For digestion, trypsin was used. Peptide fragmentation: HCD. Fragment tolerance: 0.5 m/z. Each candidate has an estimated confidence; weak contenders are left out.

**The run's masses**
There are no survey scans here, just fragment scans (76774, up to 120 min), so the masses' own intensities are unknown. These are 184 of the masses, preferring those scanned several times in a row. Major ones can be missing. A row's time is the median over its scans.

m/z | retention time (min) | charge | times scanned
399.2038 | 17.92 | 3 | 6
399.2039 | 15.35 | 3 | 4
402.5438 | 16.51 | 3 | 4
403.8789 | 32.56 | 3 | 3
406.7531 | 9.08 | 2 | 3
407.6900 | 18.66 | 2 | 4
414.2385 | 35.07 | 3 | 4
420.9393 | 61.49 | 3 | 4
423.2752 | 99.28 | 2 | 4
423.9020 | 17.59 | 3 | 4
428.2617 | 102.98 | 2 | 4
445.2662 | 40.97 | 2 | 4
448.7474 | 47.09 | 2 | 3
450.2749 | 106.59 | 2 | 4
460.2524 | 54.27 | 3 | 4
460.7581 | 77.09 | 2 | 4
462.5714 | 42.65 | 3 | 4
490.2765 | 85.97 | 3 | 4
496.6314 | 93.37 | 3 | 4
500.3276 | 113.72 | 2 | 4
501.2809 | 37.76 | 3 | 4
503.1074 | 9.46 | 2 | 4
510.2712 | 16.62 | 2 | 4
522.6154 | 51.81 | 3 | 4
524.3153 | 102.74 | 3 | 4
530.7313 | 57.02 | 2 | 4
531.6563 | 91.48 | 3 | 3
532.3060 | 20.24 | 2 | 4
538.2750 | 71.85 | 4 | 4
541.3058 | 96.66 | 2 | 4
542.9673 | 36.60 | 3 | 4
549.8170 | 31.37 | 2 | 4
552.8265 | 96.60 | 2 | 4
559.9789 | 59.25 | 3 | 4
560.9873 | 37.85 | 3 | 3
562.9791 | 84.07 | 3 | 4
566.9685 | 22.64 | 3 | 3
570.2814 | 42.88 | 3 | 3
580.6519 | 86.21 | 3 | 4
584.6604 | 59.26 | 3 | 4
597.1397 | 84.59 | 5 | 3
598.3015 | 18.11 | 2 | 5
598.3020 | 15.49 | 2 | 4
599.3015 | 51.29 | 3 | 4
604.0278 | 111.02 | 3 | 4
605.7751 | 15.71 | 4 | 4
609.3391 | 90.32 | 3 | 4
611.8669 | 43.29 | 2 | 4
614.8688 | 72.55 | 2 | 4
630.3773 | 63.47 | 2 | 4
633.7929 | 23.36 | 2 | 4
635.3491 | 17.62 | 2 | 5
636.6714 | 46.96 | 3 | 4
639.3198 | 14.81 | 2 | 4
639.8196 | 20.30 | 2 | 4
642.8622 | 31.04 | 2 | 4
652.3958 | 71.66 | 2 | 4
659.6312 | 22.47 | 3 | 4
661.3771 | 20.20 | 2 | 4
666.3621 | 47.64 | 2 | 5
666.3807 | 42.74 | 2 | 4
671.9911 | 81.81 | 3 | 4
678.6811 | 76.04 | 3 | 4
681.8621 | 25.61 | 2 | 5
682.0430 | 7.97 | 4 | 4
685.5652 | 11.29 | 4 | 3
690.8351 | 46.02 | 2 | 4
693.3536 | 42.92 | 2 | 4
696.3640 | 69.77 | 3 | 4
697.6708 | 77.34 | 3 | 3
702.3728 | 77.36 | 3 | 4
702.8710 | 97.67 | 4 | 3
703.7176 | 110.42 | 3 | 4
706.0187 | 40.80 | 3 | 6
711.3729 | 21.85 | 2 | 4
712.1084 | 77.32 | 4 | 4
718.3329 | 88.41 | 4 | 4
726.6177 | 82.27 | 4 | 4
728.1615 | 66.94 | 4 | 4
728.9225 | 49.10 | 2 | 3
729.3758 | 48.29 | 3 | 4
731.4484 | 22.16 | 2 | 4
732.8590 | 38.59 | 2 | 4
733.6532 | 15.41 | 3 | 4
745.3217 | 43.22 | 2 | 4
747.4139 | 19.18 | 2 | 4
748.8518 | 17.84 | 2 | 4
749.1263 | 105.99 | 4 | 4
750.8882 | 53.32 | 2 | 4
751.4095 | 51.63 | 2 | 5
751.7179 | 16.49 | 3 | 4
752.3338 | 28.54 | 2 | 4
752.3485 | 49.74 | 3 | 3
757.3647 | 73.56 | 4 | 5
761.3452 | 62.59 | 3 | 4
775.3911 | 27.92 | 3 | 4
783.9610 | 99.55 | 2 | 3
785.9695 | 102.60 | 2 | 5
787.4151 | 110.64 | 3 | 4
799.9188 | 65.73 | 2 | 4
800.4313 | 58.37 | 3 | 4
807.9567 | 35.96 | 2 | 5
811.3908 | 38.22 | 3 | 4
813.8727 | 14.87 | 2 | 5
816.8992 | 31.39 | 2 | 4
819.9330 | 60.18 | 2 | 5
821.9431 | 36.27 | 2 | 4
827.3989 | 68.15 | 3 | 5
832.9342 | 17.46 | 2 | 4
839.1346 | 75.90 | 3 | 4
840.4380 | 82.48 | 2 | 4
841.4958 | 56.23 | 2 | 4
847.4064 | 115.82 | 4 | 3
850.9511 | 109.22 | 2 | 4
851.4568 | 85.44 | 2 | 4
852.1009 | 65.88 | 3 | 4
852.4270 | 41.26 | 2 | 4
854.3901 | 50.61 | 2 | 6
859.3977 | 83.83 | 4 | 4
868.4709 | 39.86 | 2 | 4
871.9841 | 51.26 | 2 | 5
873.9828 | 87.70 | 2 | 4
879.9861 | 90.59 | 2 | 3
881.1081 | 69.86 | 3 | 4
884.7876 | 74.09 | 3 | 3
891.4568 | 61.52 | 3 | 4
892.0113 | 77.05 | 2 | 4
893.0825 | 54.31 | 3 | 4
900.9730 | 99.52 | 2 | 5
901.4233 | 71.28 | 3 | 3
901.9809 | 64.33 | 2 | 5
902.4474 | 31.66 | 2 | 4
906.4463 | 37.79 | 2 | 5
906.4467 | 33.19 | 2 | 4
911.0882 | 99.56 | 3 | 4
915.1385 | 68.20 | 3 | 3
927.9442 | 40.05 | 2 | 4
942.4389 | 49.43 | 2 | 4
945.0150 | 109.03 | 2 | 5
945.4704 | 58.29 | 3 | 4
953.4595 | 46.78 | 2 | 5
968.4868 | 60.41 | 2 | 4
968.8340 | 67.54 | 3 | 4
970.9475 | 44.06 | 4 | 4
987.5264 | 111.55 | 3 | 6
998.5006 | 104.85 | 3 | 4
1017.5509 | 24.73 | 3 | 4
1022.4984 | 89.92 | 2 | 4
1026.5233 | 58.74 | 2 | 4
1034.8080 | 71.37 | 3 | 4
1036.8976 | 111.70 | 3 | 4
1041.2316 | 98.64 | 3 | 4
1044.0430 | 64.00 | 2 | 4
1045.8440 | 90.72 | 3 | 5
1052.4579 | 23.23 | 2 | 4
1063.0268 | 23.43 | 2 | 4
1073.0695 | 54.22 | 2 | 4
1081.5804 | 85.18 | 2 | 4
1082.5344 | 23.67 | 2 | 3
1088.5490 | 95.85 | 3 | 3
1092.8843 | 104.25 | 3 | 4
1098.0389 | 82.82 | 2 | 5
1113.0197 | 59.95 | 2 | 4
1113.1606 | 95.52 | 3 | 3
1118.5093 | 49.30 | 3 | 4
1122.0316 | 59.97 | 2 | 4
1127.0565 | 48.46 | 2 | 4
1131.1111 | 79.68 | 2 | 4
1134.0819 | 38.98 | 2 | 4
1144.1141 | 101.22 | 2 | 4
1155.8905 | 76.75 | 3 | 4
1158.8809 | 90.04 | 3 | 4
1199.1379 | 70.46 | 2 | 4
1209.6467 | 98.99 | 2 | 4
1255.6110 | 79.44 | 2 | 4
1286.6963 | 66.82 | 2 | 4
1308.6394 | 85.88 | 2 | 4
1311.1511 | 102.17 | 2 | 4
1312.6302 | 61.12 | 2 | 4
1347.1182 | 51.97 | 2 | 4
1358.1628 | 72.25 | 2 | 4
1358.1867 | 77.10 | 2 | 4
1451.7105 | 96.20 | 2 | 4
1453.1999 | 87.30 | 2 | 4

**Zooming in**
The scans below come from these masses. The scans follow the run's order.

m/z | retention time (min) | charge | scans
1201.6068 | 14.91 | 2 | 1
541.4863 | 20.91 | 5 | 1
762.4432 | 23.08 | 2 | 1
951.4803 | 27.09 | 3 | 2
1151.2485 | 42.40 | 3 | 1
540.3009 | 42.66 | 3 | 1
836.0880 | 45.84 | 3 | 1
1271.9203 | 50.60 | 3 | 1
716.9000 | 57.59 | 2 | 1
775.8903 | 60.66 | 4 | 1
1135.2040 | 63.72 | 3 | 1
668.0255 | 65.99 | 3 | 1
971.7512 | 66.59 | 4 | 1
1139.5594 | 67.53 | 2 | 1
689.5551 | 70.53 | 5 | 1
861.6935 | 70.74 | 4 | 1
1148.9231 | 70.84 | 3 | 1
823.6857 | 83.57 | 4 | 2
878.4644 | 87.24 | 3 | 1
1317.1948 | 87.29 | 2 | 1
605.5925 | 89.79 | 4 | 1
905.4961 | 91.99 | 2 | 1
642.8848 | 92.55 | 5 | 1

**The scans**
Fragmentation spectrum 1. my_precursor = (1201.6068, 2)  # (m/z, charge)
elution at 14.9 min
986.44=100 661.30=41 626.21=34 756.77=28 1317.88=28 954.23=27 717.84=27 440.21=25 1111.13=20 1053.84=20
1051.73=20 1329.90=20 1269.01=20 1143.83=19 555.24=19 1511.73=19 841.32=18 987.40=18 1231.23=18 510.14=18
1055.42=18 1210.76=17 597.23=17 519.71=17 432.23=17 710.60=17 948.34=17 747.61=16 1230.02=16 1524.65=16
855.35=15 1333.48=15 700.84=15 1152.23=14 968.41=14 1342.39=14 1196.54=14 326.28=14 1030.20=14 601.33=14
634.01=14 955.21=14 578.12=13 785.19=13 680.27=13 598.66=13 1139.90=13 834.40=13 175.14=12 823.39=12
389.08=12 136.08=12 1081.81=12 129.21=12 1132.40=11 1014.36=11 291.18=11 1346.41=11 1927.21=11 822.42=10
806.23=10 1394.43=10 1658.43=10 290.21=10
ID: unidentified

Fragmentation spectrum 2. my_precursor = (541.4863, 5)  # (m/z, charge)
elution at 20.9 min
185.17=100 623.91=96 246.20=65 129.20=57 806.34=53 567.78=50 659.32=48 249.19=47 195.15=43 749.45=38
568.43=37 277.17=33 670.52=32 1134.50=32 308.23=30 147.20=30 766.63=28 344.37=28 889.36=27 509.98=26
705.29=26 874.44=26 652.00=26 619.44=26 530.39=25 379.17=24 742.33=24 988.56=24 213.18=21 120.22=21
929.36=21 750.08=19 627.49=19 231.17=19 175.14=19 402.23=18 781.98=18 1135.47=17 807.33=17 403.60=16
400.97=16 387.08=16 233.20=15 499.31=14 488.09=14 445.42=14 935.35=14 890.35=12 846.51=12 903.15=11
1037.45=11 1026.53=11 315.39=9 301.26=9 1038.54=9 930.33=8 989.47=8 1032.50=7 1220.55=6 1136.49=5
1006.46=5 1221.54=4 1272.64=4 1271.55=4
ID: VIGHLAHGNLEYKHPYLEDRDVK (0.99)
Ions assigned: 185.17 -> a2 | 246.20 -> y2 | 129.20 -> y1-H2O | 567.78 -> y9^2+ | 659.32 -> y16^3+ | 195.15 -> b2-H2O | 1134.50 -> y9 | 147.20 -> y1 | 766.63 -> y19^3+ | 705.29 -> y17^3+ | 874.44 -> y7 | 988.56 -> y16^2+ | 213.18 -> b2 | 781.98 -> y12^2+ or b20^3+ | 1135.47 -> y9 isotope | 499.31 -> y4-H2O | 846.51 -> y13^2+ | 903.15 -> y14^2+ | 1037.45 -> y8 | 1038.54 -> y8 isotope | 1220.55 -> b21-H2O^2+ | 1271.55 -> y10

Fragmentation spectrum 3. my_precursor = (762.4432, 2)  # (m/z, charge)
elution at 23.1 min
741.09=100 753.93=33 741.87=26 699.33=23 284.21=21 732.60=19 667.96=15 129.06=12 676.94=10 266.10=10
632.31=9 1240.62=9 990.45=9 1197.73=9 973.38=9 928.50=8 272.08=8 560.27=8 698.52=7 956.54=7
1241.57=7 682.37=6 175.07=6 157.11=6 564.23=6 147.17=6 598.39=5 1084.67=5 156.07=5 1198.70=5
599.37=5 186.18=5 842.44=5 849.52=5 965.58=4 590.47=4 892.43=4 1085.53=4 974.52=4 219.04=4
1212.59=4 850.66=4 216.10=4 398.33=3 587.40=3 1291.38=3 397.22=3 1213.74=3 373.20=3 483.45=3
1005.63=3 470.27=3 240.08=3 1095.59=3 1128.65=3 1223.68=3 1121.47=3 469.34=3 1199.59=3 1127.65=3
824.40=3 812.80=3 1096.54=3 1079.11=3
ID: RQLAYPINK(+43.01)LHK (0.90)
Ions assigned: 284.21 -> y2 | 129.06 -> a1 or y1-H2O | 266.10 -> y2-H2O | 632.31 -> b5 | 1240.62 -> b10 | 928.50 -> a8 | 956.54 -> b8 | 1241.57 -> b10 isotope | 682.37 -> y5 | 147.17 -> y1 | 842.44 -> b7 | 892.43 -> y7 | 397.22 -> y3 | 1223.68 -> b10-NH3 | 469.34 -> b4 | 1127.65 -> b9 | 824.40 -> b7-H2O

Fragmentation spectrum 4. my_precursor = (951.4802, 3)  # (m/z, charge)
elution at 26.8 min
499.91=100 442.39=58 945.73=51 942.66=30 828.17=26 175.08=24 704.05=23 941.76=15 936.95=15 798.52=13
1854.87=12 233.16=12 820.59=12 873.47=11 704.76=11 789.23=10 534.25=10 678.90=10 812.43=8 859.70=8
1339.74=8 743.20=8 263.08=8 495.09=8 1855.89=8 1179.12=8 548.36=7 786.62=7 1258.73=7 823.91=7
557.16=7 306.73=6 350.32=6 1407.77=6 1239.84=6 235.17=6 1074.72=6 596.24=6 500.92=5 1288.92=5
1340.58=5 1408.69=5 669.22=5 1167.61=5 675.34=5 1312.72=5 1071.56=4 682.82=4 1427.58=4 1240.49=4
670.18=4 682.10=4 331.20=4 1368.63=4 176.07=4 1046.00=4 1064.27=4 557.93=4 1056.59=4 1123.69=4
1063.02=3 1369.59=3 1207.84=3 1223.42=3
ID: ASTPAQRQQASLEEQNN(+0.98)DALSPAIRR (0.70); ASTPAQ(+0.98)RQQASLEEQNNDALSPAIRR (0.05); another sequence or form (0.25)
Ions assigned (top candidate): 499.91 -> y9^2+ | 442.39 -> y8^2+ | 945.73 -> precursor-H2O^3+ | 942.66 -> y17^2+ | 175.08 -> y1 | 798.52 -> y14-H2O^2+ | 1854.87 -> b17 | 812.43 -> y7 | 1339.74 -> b25^2+ | 743.20 -> y13^2+ | 1855.89 -> b17 isotope | 306.73 -> y5^2+ | 350.32 -> y6^2+ | 331.20 -> y2 | 1368.63 -> b13 | 1369.59 -> b13 isotope

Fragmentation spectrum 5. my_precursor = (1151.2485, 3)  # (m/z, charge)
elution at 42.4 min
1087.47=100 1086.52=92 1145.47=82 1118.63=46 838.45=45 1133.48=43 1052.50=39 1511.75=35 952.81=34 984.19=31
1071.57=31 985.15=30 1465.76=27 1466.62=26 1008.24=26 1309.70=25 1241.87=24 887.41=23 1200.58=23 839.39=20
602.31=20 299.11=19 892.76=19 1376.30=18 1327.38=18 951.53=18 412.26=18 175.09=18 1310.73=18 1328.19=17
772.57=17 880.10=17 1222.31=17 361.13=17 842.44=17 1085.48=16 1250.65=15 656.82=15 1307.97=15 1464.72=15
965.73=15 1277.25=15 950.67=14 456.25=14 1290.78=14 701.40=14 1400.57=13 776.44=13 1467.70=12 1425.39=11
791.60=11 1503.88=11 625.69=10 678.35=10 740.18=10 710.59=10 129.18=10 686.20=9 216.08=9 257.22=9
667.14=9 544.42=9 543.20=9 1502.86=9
ID: NTTIPTK(+43.01)HSQVFSTAEDNQSAVTIHVLQGER (0.75); another sequence or form (0.25)
Ions assigned: 1145.47 -> precursor-H2O^3+ | 838.45 -> y7 | 1052.50 -> y9 | 1511.75 -> y27^2+ | 984.19 -> y18^2+ | 1008.24 -> b18^2+ or y27^3+ | 1309.70 -> y12 | 1200.58 -> b22^2+ | 839.39 -> y7 isotope | 602.31 -> y5 | 299.11 -> b3-H2O | 1376.30 -> b25^2+ | 1327.38 -> y24^2+ | 951.53 -> y8 | 412.26 -> b4-H2O | 175.09 -> y1 | 1310.73 -> y12 isotope | 361.13 -> y3 | 1250.65 -> b11 | 656.82 -> y18^3+ | 1307.97 -> b24^2+ | 701.40 -> y6 | 776.44 -> y14^2+ | 216.08 -> b2 | 1502.86 -> y27-H2O^2+

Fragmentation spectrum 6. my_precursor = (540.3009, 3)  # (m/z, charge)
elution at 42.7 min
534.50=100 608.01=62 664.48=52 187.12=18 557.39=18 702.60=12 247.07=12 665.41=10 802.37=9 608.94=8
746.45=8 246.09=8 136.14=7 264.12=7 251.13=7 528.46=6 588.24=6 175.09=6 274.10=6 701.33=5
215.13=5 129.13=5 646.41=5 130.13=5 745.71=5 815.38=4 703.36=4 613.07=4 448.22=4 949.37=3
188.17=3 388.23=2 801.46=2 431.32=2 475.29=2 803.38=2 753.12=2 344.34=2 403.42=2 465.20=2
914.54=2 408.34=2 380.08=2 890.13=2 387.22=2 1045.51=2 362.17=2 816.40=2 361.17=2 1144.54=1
ID: none found

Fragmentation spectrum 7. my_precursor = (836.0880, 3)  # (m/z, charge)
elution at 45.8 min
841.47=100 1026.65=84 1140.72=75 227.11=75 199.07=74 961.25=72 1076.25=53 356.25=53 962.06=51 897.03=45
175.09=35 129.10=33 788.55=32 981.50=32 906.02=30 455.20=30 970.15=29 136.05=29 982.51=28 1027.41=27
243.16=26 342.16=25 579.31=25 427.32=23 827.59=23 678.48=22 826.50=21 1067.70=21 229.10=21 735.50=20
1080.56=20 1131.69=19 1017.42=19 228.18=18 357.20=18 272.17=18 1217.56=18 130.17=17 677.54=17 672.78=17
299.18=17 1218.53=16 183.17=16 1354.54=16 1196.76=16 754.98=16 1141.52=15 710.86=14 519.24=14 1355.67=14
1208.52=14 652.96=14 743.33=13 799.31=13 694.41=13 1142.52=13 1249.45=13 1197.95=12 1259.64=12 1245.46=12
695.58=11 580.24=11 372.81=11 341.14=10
ID: ILEVLQEPDN(+0.98)HHVSAEDLYKR (0.85); another sequence or form (0.15)
Ions assigned: 841.47 -> y14^2+ | 1026.65 -> y17^2+ | 1140.72 -> y19^2+ | 227.11 -> b2 | 199.07 -> a2 | 1076.25 -> y18^2+ | 356.25 -> b3 | 897.03 -> y15-H2O^2+ | 175.09 -> y1 | 981.50 -> y8 | 906.02 -> y15^2+ | 455.20 -> b4 | 970.15 -> y16^2+ | 136.05 -> Imm-Y | 579.31 -> y4 | 735.50 -> y12^2+ | 1080.56 -> y9 | 1131.69 -> y19-H2O^2+ | 1017.42 -> y17-H2O^2+ | 357.20 -> b3 isotope | 1217.56 -> y10 | 1218.53 -> y10 isotope | 1354.54 -> y11 | 1355.67 -> y11 isotope | 694.41 -> y5 | 580.24 -> y4 isotope

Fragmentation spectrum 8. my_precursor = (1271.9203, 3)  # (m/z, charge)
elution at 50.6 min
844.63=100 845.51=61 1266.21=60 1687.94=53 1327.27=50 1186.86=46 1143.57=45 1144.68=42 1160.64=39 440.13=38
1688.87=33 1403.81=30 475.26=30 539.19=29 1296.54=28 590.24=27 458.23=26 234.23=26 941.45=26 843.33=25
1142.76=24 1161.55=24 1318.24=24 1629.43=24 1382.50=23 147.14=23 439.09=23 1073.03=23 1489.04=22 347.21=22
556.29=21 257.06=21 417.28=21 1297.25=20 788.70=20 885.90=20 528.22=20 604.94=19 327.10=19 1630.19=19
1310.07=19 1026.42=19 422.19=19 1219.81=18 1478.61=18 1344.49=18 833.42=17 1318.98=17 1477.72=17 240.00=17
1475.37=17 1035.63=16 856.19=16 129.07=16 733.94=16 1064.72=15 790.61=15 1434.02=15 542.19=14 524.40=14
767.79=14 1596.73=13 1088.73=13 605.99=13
ID: QQSLVPAHPMAPPSPSTTSSNNNSSSSSNSGWDQLSK via the M+1 peak (0.70); QQSLVPAHPMAPPSPSTTSSNNNSSSSSN(+0.98)SGWDQLSK (0.10); another sequence or form (0.20)
Ions assigned (top candidate): 1327.27 -> y26^2+ | 1186.86 -> y23^2+ | 1143.57 -> b11-NH3 | 1160.64 -> b11 | 440.13 -> b4-NH3 | 475.26 -> y4 | 539.19 -> b5-NH3 | 590.24 -> y5 | 458.23 -> y4-NH3 | 234.23 -> y2 | 843.33 -> b8-H2O | 1161.55 -> b11 isotope | 1318.24 -> y26-H2O^2+ | 1629.43 -> y32^2+ | 1382.50 -> y13 | 147.14 -> y1 | 439.09 -> b4-H2O | 347.21 -> y3 | 556.29 -> b5 | 257.06 -> b2 | 417.28 -> y7^2+ | 528.22 -> a5 | 604.94 -> y11^2+ | 327.10 -> b3-NH3 or b6^2+ | 833.42 -> y7 | 240.00 -> b2-NH3 | 129.07 -> y1-H2O or b2^2+

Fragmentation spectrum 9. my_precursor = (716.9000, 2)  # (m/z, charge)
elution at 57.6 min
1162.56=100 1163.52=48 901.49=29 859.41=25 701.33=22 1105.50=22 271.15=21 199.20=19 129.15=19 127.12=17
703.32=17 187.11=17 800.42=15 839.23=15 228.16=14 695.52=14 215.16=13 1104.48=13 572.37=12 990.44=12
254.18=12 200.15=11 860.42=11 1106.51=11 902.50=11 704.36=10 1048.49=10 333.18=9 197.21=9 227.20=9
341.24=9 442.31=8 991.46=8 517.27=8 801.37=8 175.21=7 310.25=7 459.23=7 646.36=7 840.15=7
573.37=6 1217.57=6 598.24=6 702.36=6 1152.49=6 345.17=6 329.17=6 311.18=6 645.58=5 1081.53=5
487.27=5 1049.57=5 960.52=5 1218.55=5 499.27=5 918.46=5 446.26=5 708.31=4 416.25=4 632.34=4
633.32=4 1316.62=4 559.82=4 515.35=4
ID: VK(+43.01)GGFTVELNGIR (0.45); (+43.01)-VKGGFTVELNGIR (0.40); another sequence or form (0.15)
Ions assigned (top candidate): 1162.56 -> y11 | 1163.52 -> y11 isotope | 901.49 -> y8 | 701.33 -> y6 | 1105.50 -> y10 | 271.15 -> b2 | 800.42 -> y7 | 572.37 -> y5 | 254.18 -> b2-NH3 | 1106.51 -> y10 isotope | 902.50 -> y8 isotope | 1048.49 -> y9 | 442.31 -> y8-H2O^2+ or y4-NH3 | 801.37 -> y7 isotope | 175.21 -> y1 | 310.25 -> b3-H2O | 459.23 -> y4 | 702.36 -> y6 isotope | 345.17 -> y3 | 1049.57 -> y9 isotope | 633.32 -> b6 | 1316.62 -> y12-NH3 | 515.35 -> b5-NH3

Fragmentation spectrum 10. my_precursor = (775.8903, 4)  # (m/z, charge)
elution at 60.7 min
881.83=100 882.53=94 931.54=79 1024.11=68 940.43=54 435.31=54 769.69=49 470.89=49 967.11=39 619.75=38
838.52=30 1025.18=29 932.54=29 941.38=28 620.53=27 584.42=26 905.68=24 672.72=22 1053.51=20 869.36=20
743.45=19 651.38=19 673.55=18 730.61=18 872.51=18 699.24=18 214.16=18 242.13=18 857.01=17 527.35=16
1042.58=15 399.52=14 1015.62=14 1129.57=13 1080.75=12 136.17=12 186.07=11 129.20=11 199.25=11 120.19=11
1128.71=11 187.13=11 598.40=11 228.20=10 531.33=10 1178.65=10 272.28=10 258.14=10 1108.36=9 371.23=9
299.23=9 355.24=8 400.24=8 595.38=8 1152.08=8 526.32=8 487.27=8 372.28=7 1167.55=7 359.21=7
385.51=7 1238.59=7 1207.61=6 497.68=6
ID: RHDEIFAAINAVSESDAQTRQQAAAIMR via the M+1 peak (0.90)
Ions assigned: 881.83 -> y16^2+ | 931.54 -> y17^2+ | 1024.11 -> y19^2+ | 940.43 -> b8 | 435.31 -> b7^2+ | 470.89 -> b8^2+ | 967.11 -> y18^2+ | 619.75 -> b11^2+ | 838.52 -> y15^2+ | 941.38 -> b8 isotope | 584.42 -> b10^2+ | 1053.51 -> b9 | 869.36 -> b7 | 743.45 -> y7-NH3 | 651.38 -> b5 | 730.61 -> y13^2+ | 527.35 -> b9^2+ | 1080.75 -> y20^2+ | 129.20 -> a1 | 120.19 -> Imm-F | 1152.08 -> y22^2+ | 1167.55 -> b10 | 1238.59 -> b11

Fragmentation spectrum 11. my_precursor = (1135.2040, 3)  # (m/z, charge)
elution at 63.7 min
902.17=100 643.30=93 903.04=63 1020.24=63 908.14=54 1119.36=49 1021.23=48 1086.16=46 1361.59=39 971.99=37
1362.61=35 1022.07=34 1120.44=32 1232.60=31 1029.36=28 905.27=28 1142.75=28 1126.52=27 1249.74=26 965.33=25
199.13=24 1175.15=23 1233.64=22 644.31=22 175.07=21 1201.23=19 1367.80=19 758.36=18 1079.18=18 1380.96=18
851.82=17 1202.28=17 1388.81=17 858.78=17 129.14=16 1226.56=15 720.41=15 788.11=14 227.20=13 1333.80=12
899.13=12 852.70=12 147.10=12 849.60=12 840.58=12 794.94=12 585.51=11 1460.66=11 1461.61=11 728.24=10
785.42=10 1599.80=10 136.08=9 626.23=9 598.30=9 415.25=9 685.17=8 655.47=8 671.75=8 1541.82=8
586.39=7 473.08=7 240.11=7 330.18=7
ID: LLPERKEVEETDEMDQVELVDFDPNQER via the M+1 peak (0.90)
Ions assigned: 643.30 -> y5 | 1020.24 -> y8 | 908.14 -> b15^2+ | 1119.36 -> y9 | 1021.23 -> y8 isotope | 1086.16 -> b18^2+ | 1361.59 -> y11 | 971.99 -> b16^2+ | 1362.61 -> y11 isotope | 1120.44 -> y9 isotope | 1232.60 -> y10 | 905.27 -> y7 | 1142.75 -> b19^2+ | 1249.74 -> b21^2+ | 965.33 -> b8 | 199.13 -> a2 | 1233.64 -> y10 isotope | 644.31 -> y5 isotope | 175.07 -> y1 | 758.36 -> y6 | 1380.96 -> b23^2+ | 720.41 -> b12^2+ or b6-NH3 | 227.20 -> b2 or b4^2+ | 1333.80 -> y22^2+ | 899.13 -> b15-H2O^2+ | 794.94 -> y13^2+ or b20^3+ | 1460.66 -> y12 | 1461.61 -> y12 isotope | 626.23 -> y5-NH3

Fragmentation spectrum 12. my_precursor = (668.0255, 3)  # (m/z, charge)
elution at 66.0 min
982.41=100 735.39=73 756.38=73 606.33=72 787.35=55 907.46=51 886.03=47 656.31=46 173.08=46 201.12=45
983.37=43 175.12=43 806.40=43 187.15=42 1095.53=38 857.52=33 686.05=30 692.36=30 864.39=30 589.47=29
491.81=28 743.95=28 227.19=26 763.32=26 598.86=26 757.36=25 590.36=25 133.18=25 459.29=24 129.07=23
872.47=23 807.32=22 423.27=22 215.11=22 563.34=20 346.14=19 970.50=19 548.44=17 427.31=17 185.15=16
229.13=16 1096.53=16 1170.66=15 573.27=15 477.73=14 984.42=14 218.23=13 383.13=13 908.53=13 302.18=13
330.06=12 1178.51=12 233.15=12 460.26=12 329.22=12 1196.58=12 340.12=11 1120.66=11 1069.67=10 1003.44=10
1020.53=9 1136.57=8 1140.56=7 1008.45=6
ID: VEERELPELTAEFIK(+43.01)R (0.90)
Ions assigned: 982.41 -> b8 | 735.39 -> y5 | 756.38 -> b6 | 606.33 -> y4 | 907.46 -> y7 | 201.12 -> a2 | 983.37 -> b8 isotope | 175.12 -> y1 | 806.40 -> y6 | 1095.53 -> b9 | 491.81 -> b8^2+ | 763.32 -> b13-H2O^2+ | 598.86 -> b10^2+ | 757.36 -> b6 isotope | 459.29 -> y3 | 807.32 -> y6 isotope | 346.14 -> y2 | 548.44 -> b9^2+ | 427.31 -> b7^2+ | 229.13 -> b2 | 1096.53 -> b9 isotope | 908.53 -> y7 isotope | 330.06 -> a3 | 1196.58 -> b10 | 340.12 -> b3-H2O | 1020.53 -> y8

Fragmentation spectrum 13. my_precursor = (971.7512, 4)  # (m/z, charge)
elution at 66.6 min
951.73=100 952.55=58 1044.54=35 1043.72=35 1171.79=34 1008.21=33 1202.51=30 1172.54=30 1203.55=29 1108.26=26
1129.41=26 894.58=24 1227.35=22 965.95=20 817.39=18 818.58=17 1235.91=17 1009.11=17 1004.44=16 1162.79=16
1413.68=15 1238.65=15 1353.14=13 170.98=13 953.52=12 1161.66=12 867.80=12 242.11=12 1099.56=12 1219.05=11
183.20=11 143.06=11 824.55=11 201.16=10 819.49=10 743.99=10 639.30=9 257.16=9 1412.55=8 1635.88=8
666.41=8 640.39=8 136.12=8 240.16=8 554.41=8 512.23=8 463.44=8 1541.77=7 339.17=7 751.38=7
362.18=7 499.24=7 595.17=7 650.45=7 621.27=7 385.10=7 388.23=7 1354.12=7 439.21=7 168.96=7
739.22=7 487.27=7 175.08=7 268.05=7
ID: AVAEQGYREPTPIQQQAIPAVLEGRDLMASAQ(+0.98)TGTGK via the M+1 peak (0.85); another sequence or form (0.15)
Ions assigned: 951.73 -> y19^2+ | 1044.54 -> y21^2+ | 1171.79 -> y33^3+ or y23^2+ | 1008.21 -> y20^2+ | 1202.51 -> b11 | 1203.55 -> b11 isotope | 1108.26 -> y22^2+ | 894.58 -> y26^3+ or y18-H2O^2+ | 1227.35 -> b35^3+ or y24-H2O^2+ | 1235.91 -> y24^2+ | 1004.44 -> b9 | 1238.65 -> y35^3+ | 170.98 -> b2 | 867.80 -> y17^2+ | 242.11 -> b3 | 1099.56 -> y22-NH3^2+ or y22-H2O^2+ | 143.06 -> a2 | 824.55 -> y24^3+ | 1412.55 -> b13 | 1635.88 -> y16 | 136.12 -> Imm-Y | 463.44 -> y5 | 362.18 -> y4 | 499.24 -> b5 | 650.45 -> b12^2+ | 739.22 -> y22^3+

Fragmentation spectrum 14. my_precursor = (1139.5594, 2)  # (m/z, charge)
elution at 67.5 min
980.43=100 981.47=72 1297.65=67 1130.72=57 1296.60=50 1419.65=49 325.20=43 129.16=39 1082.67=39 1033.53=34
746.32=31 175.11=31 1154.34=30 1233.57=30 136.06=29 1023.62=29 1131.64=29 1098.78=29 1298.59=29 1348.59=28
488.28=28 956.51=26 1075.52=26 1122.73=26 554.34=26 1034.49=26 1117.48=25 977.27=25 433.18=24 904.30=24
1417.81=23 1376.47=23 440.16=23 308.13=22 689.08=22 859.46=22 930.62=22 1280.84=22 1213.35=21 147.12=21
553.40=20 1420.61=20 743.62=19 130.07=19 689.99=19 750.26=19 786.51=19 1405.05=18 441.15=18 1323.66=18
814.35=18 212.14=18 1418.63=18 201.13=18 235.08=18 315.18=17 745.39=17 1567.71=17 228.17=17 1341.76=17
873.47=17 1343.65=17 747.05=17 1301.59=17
ID: NPLYEEIADVTIRTDDQSAK (0.99)
Ions assigned: 1130.72 -> precursor-H2O^2+ | 1419.65 -> y13 | 325.20 -> b3 | 129.16 -> y1-H2O | 1082.67 -> y19^2+ | 1033.53 -> y9 | 746.32 -> b6 | 1233.57 -> y11 | 136.06 -> Imm-Y | 1348.59 -> y12 | 488.28 -> b4 | 1034.49 -> y9 isotope | 433.18 -> y4 | 308.13 -> b3-NH3 | 859.46 -> b7 | 147.12 -> y1 | 1420.61 -> y13 isotope | 212.14 -> b2 | 201.13 -> y2-NH3

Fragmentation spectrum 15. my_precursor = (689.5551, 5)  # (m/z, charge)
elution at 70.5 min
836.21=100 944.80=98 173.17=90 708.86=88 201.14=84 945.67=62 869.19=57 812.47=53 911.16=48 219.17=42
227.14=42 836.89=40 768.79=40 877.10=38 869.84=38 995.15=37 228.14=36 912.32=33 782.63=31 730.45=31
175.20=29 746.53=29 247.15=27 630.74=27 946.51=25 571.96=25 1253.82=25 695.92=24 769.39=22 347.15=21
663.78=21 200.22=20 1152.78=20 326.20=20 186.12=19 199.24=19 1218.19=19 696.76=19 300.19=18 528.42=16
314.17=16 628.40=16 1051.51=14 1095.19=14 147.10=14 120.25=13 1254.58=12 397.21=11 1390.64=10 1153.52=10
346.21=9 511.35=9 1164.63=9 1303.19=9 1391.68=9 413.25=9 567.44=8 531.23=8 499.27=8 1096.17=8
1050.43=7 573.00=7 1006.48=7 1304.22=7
ID: SLVQANPEVAMDSIVHMTQHISPTQRAEVVR (0.99)
Ions assigned: 836.21 -> y22^3+ | 944.80 -> y25^3+ | 173.17 -> a2 | 201.14 -> b2 | 869.19 -> y23^3+ | 812.47 -> y21^3+ | 768.79 -> y20^3+ or b15-H2O^2+ | 877.10 -> y15^2+ | 995.15 -> y17^2+ | 730.45 -> y19^3+ or b20^3+ | 175.20 -> y1 | 630.74 -> y16^3+ | 571.96 -> y10^2+ | 1253.82 -> y22^2+ | 663.78 -> y17^3+ | 1152.78 -> y20^2+ | 1218.19 -> y21^2+ | 300.19 -> b3 | 528.42 -> y9^2+ | 628.40 -> y11^2+ or b12^2+ | 1051.51 -> y18^2+ | 1095.19 -> b20^2+ or y19^2+ | 1303.19 -> y23^2+ | 499.27 -> b5 | 1006.48 -> y27^3+

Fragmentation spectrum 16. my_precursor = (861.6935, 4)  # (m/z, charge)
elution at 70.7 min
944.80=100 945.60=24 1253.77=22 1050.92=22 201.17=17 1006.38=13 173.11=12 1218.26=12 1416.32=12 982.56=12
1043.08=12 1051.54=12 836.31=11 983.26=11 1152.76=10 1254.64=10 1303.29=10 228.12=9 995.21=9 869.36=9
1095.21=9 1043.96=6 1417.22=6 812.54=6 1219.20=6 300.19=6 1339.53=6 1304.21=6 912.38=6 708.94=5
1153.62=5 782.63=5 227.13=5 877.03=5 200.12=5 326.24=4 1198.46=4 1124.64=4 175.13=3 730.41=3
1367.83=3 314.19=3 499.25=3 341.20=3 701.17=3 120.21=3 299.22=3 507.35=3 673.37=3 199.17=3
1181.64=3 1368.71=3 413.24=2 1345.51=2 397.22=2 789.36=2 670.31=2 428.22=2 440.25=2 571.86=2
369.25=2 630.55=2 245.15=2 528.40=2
Same neutral mass as scan 15, at another charge and at about the same time. The peaks in common include scan 15's y20^2+, y21^2+, y22^2+, y22^3+, y23^2+, y23^3+, y25^3+ and y27^3+.
ID: SLVQANPEVAMDSIVHMTQHISPTQRAEVVR (0.99)
Ions assigned: 944.80 -> y25^3+ | 1253.77 -> y22^2+ | 201.17 -> b2 | 1006.38 -> y27^3+ | 173.11 -> a2 | 1218.26 -> y21^2+ | 1416.32 -> y25^2+ | 982.56 -> y26^3+ | 1051.54 -> y18^2+ | 836.31 -> y22^3+ | 1152.76 -> y20^2+ | 1303.29 -> y23^2+ | 995.21 -> y17^2+ | 869.36 -> y23^3+ | 1095.21 -> b20^2+ or y19^2+ | 300.19 -> b3 | 877.03 -> y15^2+ | 1124.64 -> y10-H2O | 175.13 -> y1 | 1367.83 -> y24^2+ | 499.25 -> b5 | 428.22 -> b4 | 571.86 -> y10^2+ | 528.40 -> y9^2+

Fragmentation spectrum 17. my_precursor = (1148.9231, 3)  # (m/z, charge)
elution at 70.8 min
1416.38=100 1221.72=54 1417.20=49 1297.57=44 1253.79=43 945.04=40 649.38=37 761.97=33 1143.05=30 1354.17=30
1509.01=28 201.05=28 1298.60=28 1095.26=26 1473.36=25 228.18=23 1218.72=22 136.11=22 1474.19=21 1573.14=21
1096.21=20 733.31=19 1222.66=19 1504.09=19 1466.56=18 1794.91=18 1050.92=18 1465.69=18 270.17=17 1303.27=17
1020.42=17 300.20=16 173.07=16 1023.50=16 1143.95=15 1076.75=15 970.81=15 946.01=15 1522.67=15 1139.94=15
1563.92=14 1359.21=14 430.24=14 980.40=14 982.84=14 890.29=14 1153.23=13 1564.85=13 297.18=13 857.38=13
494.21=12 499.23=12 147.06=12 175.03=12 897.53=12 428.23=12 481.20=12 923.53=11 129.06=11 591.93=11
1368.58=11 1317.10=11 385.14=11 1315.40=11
ID: SLVQANPEVAMDSIVHMTQHISPTQRAEVVR via the M+1 peak (0.85); another sequence or form (0.15)
Ions assigned: 1416.38 -> y25^2+ | 1253.79 -> y22^2+ | 1509.01 -> y27^2+ | 201.05 -> b2 | 1095.26 -> y19^2+ or b20^2+ | 1473.36 -> y26^2+ | 1573.14 -> y28^2+ | 1303.27 -> y23^2+ | 300.20 -> b3 | 173.07 -> a2 | 1563.92 -> y28-H2O^2+ | 982.84 -> y26^3+ | 857.38 -> y7 | 499.23 -> b5 | 175.03 -> y1 | 428.23 -> b4 | 481.20 -> b5-H2O

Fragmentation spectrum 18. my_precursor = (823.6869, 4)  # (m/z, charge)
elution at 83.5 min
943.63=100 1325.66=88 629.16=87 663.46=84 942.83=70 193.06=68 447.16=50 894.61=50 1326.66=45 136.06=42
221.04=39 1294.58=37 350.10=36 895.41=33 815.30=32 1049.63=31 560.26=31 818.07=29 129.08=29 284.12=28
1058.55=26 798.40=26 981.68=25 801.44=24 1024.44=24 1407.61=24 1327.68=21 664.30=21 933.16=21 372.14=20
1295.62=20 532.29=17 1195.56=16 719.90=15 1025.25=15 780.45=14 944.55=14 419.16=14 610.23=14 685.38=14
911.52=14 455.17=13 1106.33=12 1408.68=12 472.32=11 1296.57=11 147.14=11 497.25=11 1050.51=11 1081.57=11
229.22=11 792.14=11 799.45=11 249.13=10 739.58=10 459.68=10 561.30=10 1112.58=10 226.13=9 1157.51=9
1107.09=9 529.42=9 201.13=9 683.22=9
ID: GYEFIN(+0.98)DIKGGVIPGEYIPAVDKGIQEQLK (0.90)
Ions assigned: 943.63 -> y8 | 1325.66 -> y12 | 629.16 -> y17^3+ | 663.46 -> y12^2+ | 942.83 -> y17^2+ | 193.06 -> a2 | 894.61 -> y16^2+ | 1326.66 -> y12 isotope | 136.06 -> Imm-Y | 221.04 -> b2 | 1294.58 -> b12 | 350.10 -> b3 | 815.30 -> y7 | 129.08 -> y1-H2O | 1058.55 -> y9 | 798.40 -> y7-NH3 | 981.68 -> y27^3+ | 801.44 -> y14^2+ | 1407.61 -> b13 | 1295.62 -> b12 isotope | 1195.56 -> b11 | 719.90 -> y13^2+ | 780.45 -> y22^3+ | 944.55 -> y8 isotope | 610.23 -> b5 | 1106.33 -> y21^2+ | 1408.68 -> b13 isotope | 472.32 -> y8^2+ | 147.14 -> y1 | 497.25 -> b4 | 1081.57 -> b9 | 799.45 -> y7-NH3 isotope | 1157.51 -> y10

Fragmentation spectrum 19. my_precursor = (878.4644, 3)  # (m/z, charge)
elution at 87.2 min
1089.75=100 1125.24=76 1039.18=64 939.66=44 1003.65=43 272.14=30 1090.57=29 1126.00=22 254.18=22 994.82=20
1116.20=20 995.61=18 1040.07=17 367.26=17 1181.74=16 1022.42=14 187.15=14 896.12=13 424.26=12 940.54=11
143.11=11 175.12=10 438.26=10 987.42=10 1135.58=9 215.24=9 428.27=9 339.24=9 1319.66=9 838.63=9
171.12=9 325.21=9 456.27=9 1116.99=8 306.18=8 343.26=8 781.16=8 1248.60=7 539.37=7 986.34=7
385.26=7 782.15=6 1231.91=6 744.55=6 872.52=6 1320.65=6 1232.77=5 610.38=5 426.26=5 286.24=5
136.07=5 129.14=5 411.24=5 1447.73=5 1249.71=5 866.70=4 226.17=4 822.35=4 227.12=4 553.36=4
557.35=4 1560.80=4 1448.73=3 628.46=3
ID: GLTLATAQSDDLQALLAERLEGGYK (0.99)
Ions assigned: 1089.75 -> y20^2+ | 1125.24 -> y21^2+ | 1039.18 -> y19^2+ | 939.66 -> y17^2+ | 1003.65 -> y18^2+ | 272.14 -> b3 | 254.18 -> b3-H2O | 1116.20 -> y21-H2O^2+ | 367.26 -> y3 | 1181.74 -> y22^2+ | 1022.42 -> y9 | 896.12 -> y16^2+ | 424.26 -> y4 | 143.11 -> a2 | 438.26 -> b5-H2O | 1135.58 -> y10 | 428.27 -> a5 | 1319.66 -> y12 | 838.63 -> y15^2+ | 171.12 -> b2 | 456.27 -> b5 | 781.16 -> y14^2+ | 1248.60 -> y11 | 539.37 -> b6-H2O | 385.26 -> b4 | 872.52 -> precursor-H2O^3+ | 1320.65 -> y12 isotope | 610.38 -> b7-H2O | 136.07 -> Imm-Y | 129.14 -> y1-H2O | 1447.73 -> y13 | 1249.71 -> y11 isotope | 822.35 -> y7 | 553.36 -> y5 | 557.35 -> b6 | 1560.80 -> y14 | 1448.73 -> y13 isotope | 628.46 -> b7

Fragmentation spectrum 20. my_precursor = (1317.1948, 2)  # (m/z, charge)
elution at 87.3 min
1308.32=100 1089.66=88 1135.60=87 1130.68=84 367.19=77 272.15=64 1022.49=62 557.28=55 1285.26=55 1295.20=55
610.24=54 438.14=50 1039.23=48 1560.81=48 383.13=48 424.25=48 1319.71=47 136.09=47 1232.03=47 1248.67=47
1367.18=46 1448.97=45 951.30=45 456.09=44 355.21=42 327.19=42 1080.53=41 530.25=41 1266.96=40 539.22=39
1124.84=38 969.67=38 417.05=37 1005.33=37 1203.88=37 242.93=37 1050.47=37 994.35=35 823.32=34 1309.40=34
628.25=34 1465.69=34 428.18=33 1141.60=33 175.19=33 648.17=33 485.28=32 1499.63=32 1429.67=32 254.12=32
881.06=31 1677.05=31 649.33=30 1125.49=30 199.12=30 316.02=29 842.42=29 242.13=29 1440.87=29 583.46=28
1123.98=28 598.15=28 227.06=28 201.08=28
The same neutral mass as scan 19, at another charge and at about the same time. Recurring here: scan 19's y4, y9, y10, y11, y12, y14, y19^2+ and y20^2+.
ID: GLTLATAQSDDLQALLAERLEGGYK (0.99)
Ions assigned: 1308.32 -> precursor-H2O^2+ | 1089.66 -> y20^2+ | 1135.60 -> y10 | 367.19 -> y3 | 272.15 -> b3 | 1022.49 -> y9 | 557.28 -> b6 | 610.24 -> b7-H2O | 1039.23 -> y19^2+ | 1560.81 -> y14 | 424.25 -> y4 | 1319.71 -> y12 | 136.09 -> Imm-Y | 1232.03 -> y23^2+ | 1248.67 -> y11 | 539.22 -> b6-H2O | 628.25 -> b7 | 254.12 -> b3-H2O

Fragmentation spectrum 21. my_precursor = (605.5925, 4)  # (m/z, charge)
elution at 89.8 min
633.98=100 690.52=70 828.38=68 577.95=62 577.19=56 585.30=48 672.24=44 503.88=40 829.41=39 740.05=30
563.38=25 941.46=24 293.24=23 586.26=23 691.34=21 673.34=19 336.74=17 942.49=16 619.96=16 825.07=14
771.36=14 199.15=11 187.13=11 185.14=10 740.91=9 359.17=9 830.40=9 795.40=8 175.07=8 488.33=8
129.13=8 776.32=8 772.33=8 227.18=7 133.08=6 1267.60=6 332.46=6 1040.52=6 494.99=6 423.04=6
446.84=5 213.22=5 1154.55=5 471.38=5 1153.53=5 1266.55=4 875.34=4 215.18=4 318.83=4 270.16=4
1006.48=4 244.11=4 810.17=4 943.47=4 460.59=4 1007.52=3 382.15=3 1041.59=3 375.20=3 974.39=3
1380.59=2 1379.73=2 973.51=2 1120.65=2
ID: ERHQIVENFLLVLGVSPEIAR (0.99)
Ions assigned: 633.98 -> y12^2+ or b10^2+ | 690.52 -> b11^2+ | 828.38 -> y8 | 577.19 -> y11^2+ or b9^2+ | 585.30 -> y5 | 672.24 -> y6 | 503.88 -> b8^2+ | 829.41 -> y8 isotope | 740.05 -> b12^2+ | 941.46 -> y9 | 293.24 -> y5^2+ | 586.26 -> y5 isotope | 673.34 -> y6 isotope | 336.74 -> y6^2+ | 942.49 -> y9 isotope | 825.07 -> b14^2+ | 771.36 -> y7 | 359.17 -> y3 | 175.07 -> y1 | 488.33 -> y4 | 772.33 -> y7 isotope | 1040.52 -> y10 | 446.84 -> b7^2+ | 1266.55 -> b10 | 875.34 -> b7-NH3 | 1006.48 -> b8 | 382.15 -> b6^2+ | 1041.59 -> y10 isotope | 1380.59 -> b11 isotope | 1379.73 -> b11

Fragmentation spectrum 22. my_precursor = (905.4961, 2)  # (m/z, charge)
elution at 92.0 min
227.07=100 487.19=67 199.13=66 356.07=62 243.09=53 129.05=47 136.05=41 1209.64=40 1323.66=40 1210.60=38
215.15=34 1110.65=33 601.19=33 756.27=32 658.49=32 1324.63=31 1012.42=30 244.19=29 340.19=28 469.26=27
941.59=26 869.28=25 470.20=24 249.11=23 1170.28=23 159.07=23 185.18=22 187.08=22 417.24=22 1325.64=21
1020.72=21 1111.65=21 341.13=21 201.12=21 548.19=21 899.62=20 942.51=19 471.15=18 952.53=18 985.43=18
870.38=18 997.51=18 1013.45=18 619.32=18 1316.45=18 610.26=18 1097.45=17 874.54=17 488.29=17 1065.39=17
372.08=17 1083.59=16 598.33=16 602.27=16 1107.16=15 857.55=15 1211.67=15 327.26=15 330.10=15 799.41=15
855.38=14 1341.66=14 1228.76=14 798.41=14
ID: LLIEEEAAKLVNPEEL (0.99)
Ions assigned: 227.07 -> b2 | 487.19 -> y4 | 199.13 -> a2 | 243.09 -> y2-H2O | 1209.64 -> b11 | 1323.66 -> b12 | 1210.60 -> b11 isotope | 1110.65 -> b10 | 601.19 -> y5 | 1324.63 -> b12 isotope | 1012.42 -> y9 | 340.19 -> b3 | 469.26 -> b4 | 941.59 -> y8 | 869.28 -> b8 | 1111.65 -> b10 isotope | 942.51 -> y8 isotope | 870.38 -> b8 isotope | 997.51 -> b9 | 1013.45 -> y9 isotope | 488.29 -> y4 isotope | 372.08 -> y3-H2O | 1083.59 -> y10 | 598.33 -> b5 | 602.27 -> y5 isotope | 1341.66 -> y12 | 798.41 -> b7

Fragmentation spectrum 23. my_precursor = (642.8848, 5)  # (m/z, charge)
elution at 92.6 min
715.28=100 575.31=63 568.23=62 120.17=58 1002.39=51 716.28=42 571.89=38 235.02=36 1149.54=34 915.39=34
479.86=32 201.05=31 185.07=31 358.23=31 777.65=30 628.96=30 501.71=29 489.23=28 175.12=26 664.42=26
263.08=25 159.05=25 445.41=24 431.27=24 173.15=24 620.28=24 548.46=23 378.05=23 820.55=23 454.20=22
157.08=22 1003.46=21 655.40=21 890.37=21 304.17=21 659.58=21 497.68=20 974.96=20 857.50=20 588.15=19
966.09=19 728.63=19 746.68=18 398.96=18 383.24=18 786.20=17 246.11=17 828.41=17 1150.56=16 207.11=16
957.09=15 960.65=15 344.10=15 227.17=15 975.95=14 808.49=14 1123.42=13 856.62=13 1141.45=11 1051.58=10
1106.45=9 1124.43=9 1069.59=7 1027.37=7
ID: QFHHGDGQSFN(+0.98)AEDFDDIFSSIFGQHAR (0.90)
Ions assigned: 715.28 -> y6 | 575.31 -> y10^2+ | 568.23 -> y5 | 120.17 -> Imm-F | 1002.39 -> y9 | 716.28 -> y6 isotope | 1149.54 -> y10 | 915.39 -> y8 | 358.23 -> y6^2+ | 628.96 -> b11^2+ or y16^3+ | 501.71 -> y9^2+ | 175.12 -> y1 | 664.42 -> b12^2+ | 820.55 -> y14^2+ | 454.20 -> b8^2+ | 157.08 -> y1-H2O | 1003.46 -> y9 isotope | 304.17 -> b5^2+ | 497.68 -> b9^2+ | 974.96 -> b17^2+ | 383.24 -> y3 | 786.20 -> b14^2+ | 246.11 -> y2 | 828.41 -> y7 | 1150.56 -> y10 isotope | 207.11 -> b3^2+ | 1123.42 -> b10-H2O | 1141.45 -> b10

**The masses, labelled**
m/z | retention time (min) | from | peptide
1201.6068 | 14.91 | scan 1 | unassigned
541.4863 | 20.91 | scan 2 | VIGHLAHGNLEYKHPYLEDRDVK
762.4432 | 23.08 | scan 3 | RQLAYPINK(+43.01)LHK
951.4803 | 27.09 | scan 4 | ASTPAQRQQASLEEQNN(+0.98)DALSPAIRR (uncertain)
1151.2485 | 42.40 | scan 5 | NTTIPTK(+43.01)HSQVFSTAEDNQSAVTIHVLQGER (uncertain)
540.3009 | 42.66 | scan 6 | unassigned
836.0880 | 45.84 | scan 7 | ILEVLQEPDN(+0.98)HHVSAEDLYKR
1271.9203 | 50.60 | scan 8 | QQSLVPAHPMAPPSPSTTSSNNNSSSSSNSGWDQLSK via the M+1 peak (uncertain)
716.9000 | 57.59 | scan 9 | VK(+43.01)GGFTVELNGIR (site uncertain)
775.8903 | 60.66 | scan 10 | RHDEIFAAINAVSESDAQTRQQAAAIMR via the M+1 peak
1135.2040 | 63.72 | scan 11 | LLPERKEVEETDEMDQVELVDFDPNQER via the M+1 peak
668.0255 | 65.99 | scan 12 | VEERELPELTAEFIK(+43.01)R
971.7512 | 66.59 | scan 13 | AVAEQGYREPTPIQQQAIPAVLEGRDLMASAQ(+0.98)TGTGK via the M+1 peak
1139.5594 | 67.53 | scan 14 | NPLYEEIADVTIRTDDQSAK
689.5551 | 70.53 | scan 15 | SLVQANPEVAMDSIVHMTQHISPTQRAEVVR
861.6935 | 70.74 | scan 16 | SLVQANPEVAMDSIVHMTQHISPTQRAEVVR
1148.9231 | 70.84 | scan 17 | SLVQANPEVAMDSIVHMTQHISPTQRAEVVR via the M+1 peak
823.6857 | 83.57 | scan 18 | GYEFIN(+0.98)DIKGGVIPGEYIPAVDKGIQEQLK
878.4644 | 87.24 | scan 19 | GLTLATAQSDDLQALLAERLEGGYK
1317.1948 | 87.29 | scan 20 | GLTLATAQSDDLQALLAERLEGGYK
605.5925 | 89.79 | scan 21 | ERHQIVENFLLVLGVSPEIAR
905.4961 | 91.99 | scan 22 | LLIEEEAAKLVNPEEL
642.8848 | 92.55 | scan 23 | QFHHGDGQSFN(+0.98)AEDFDDIFSSIFGQHAR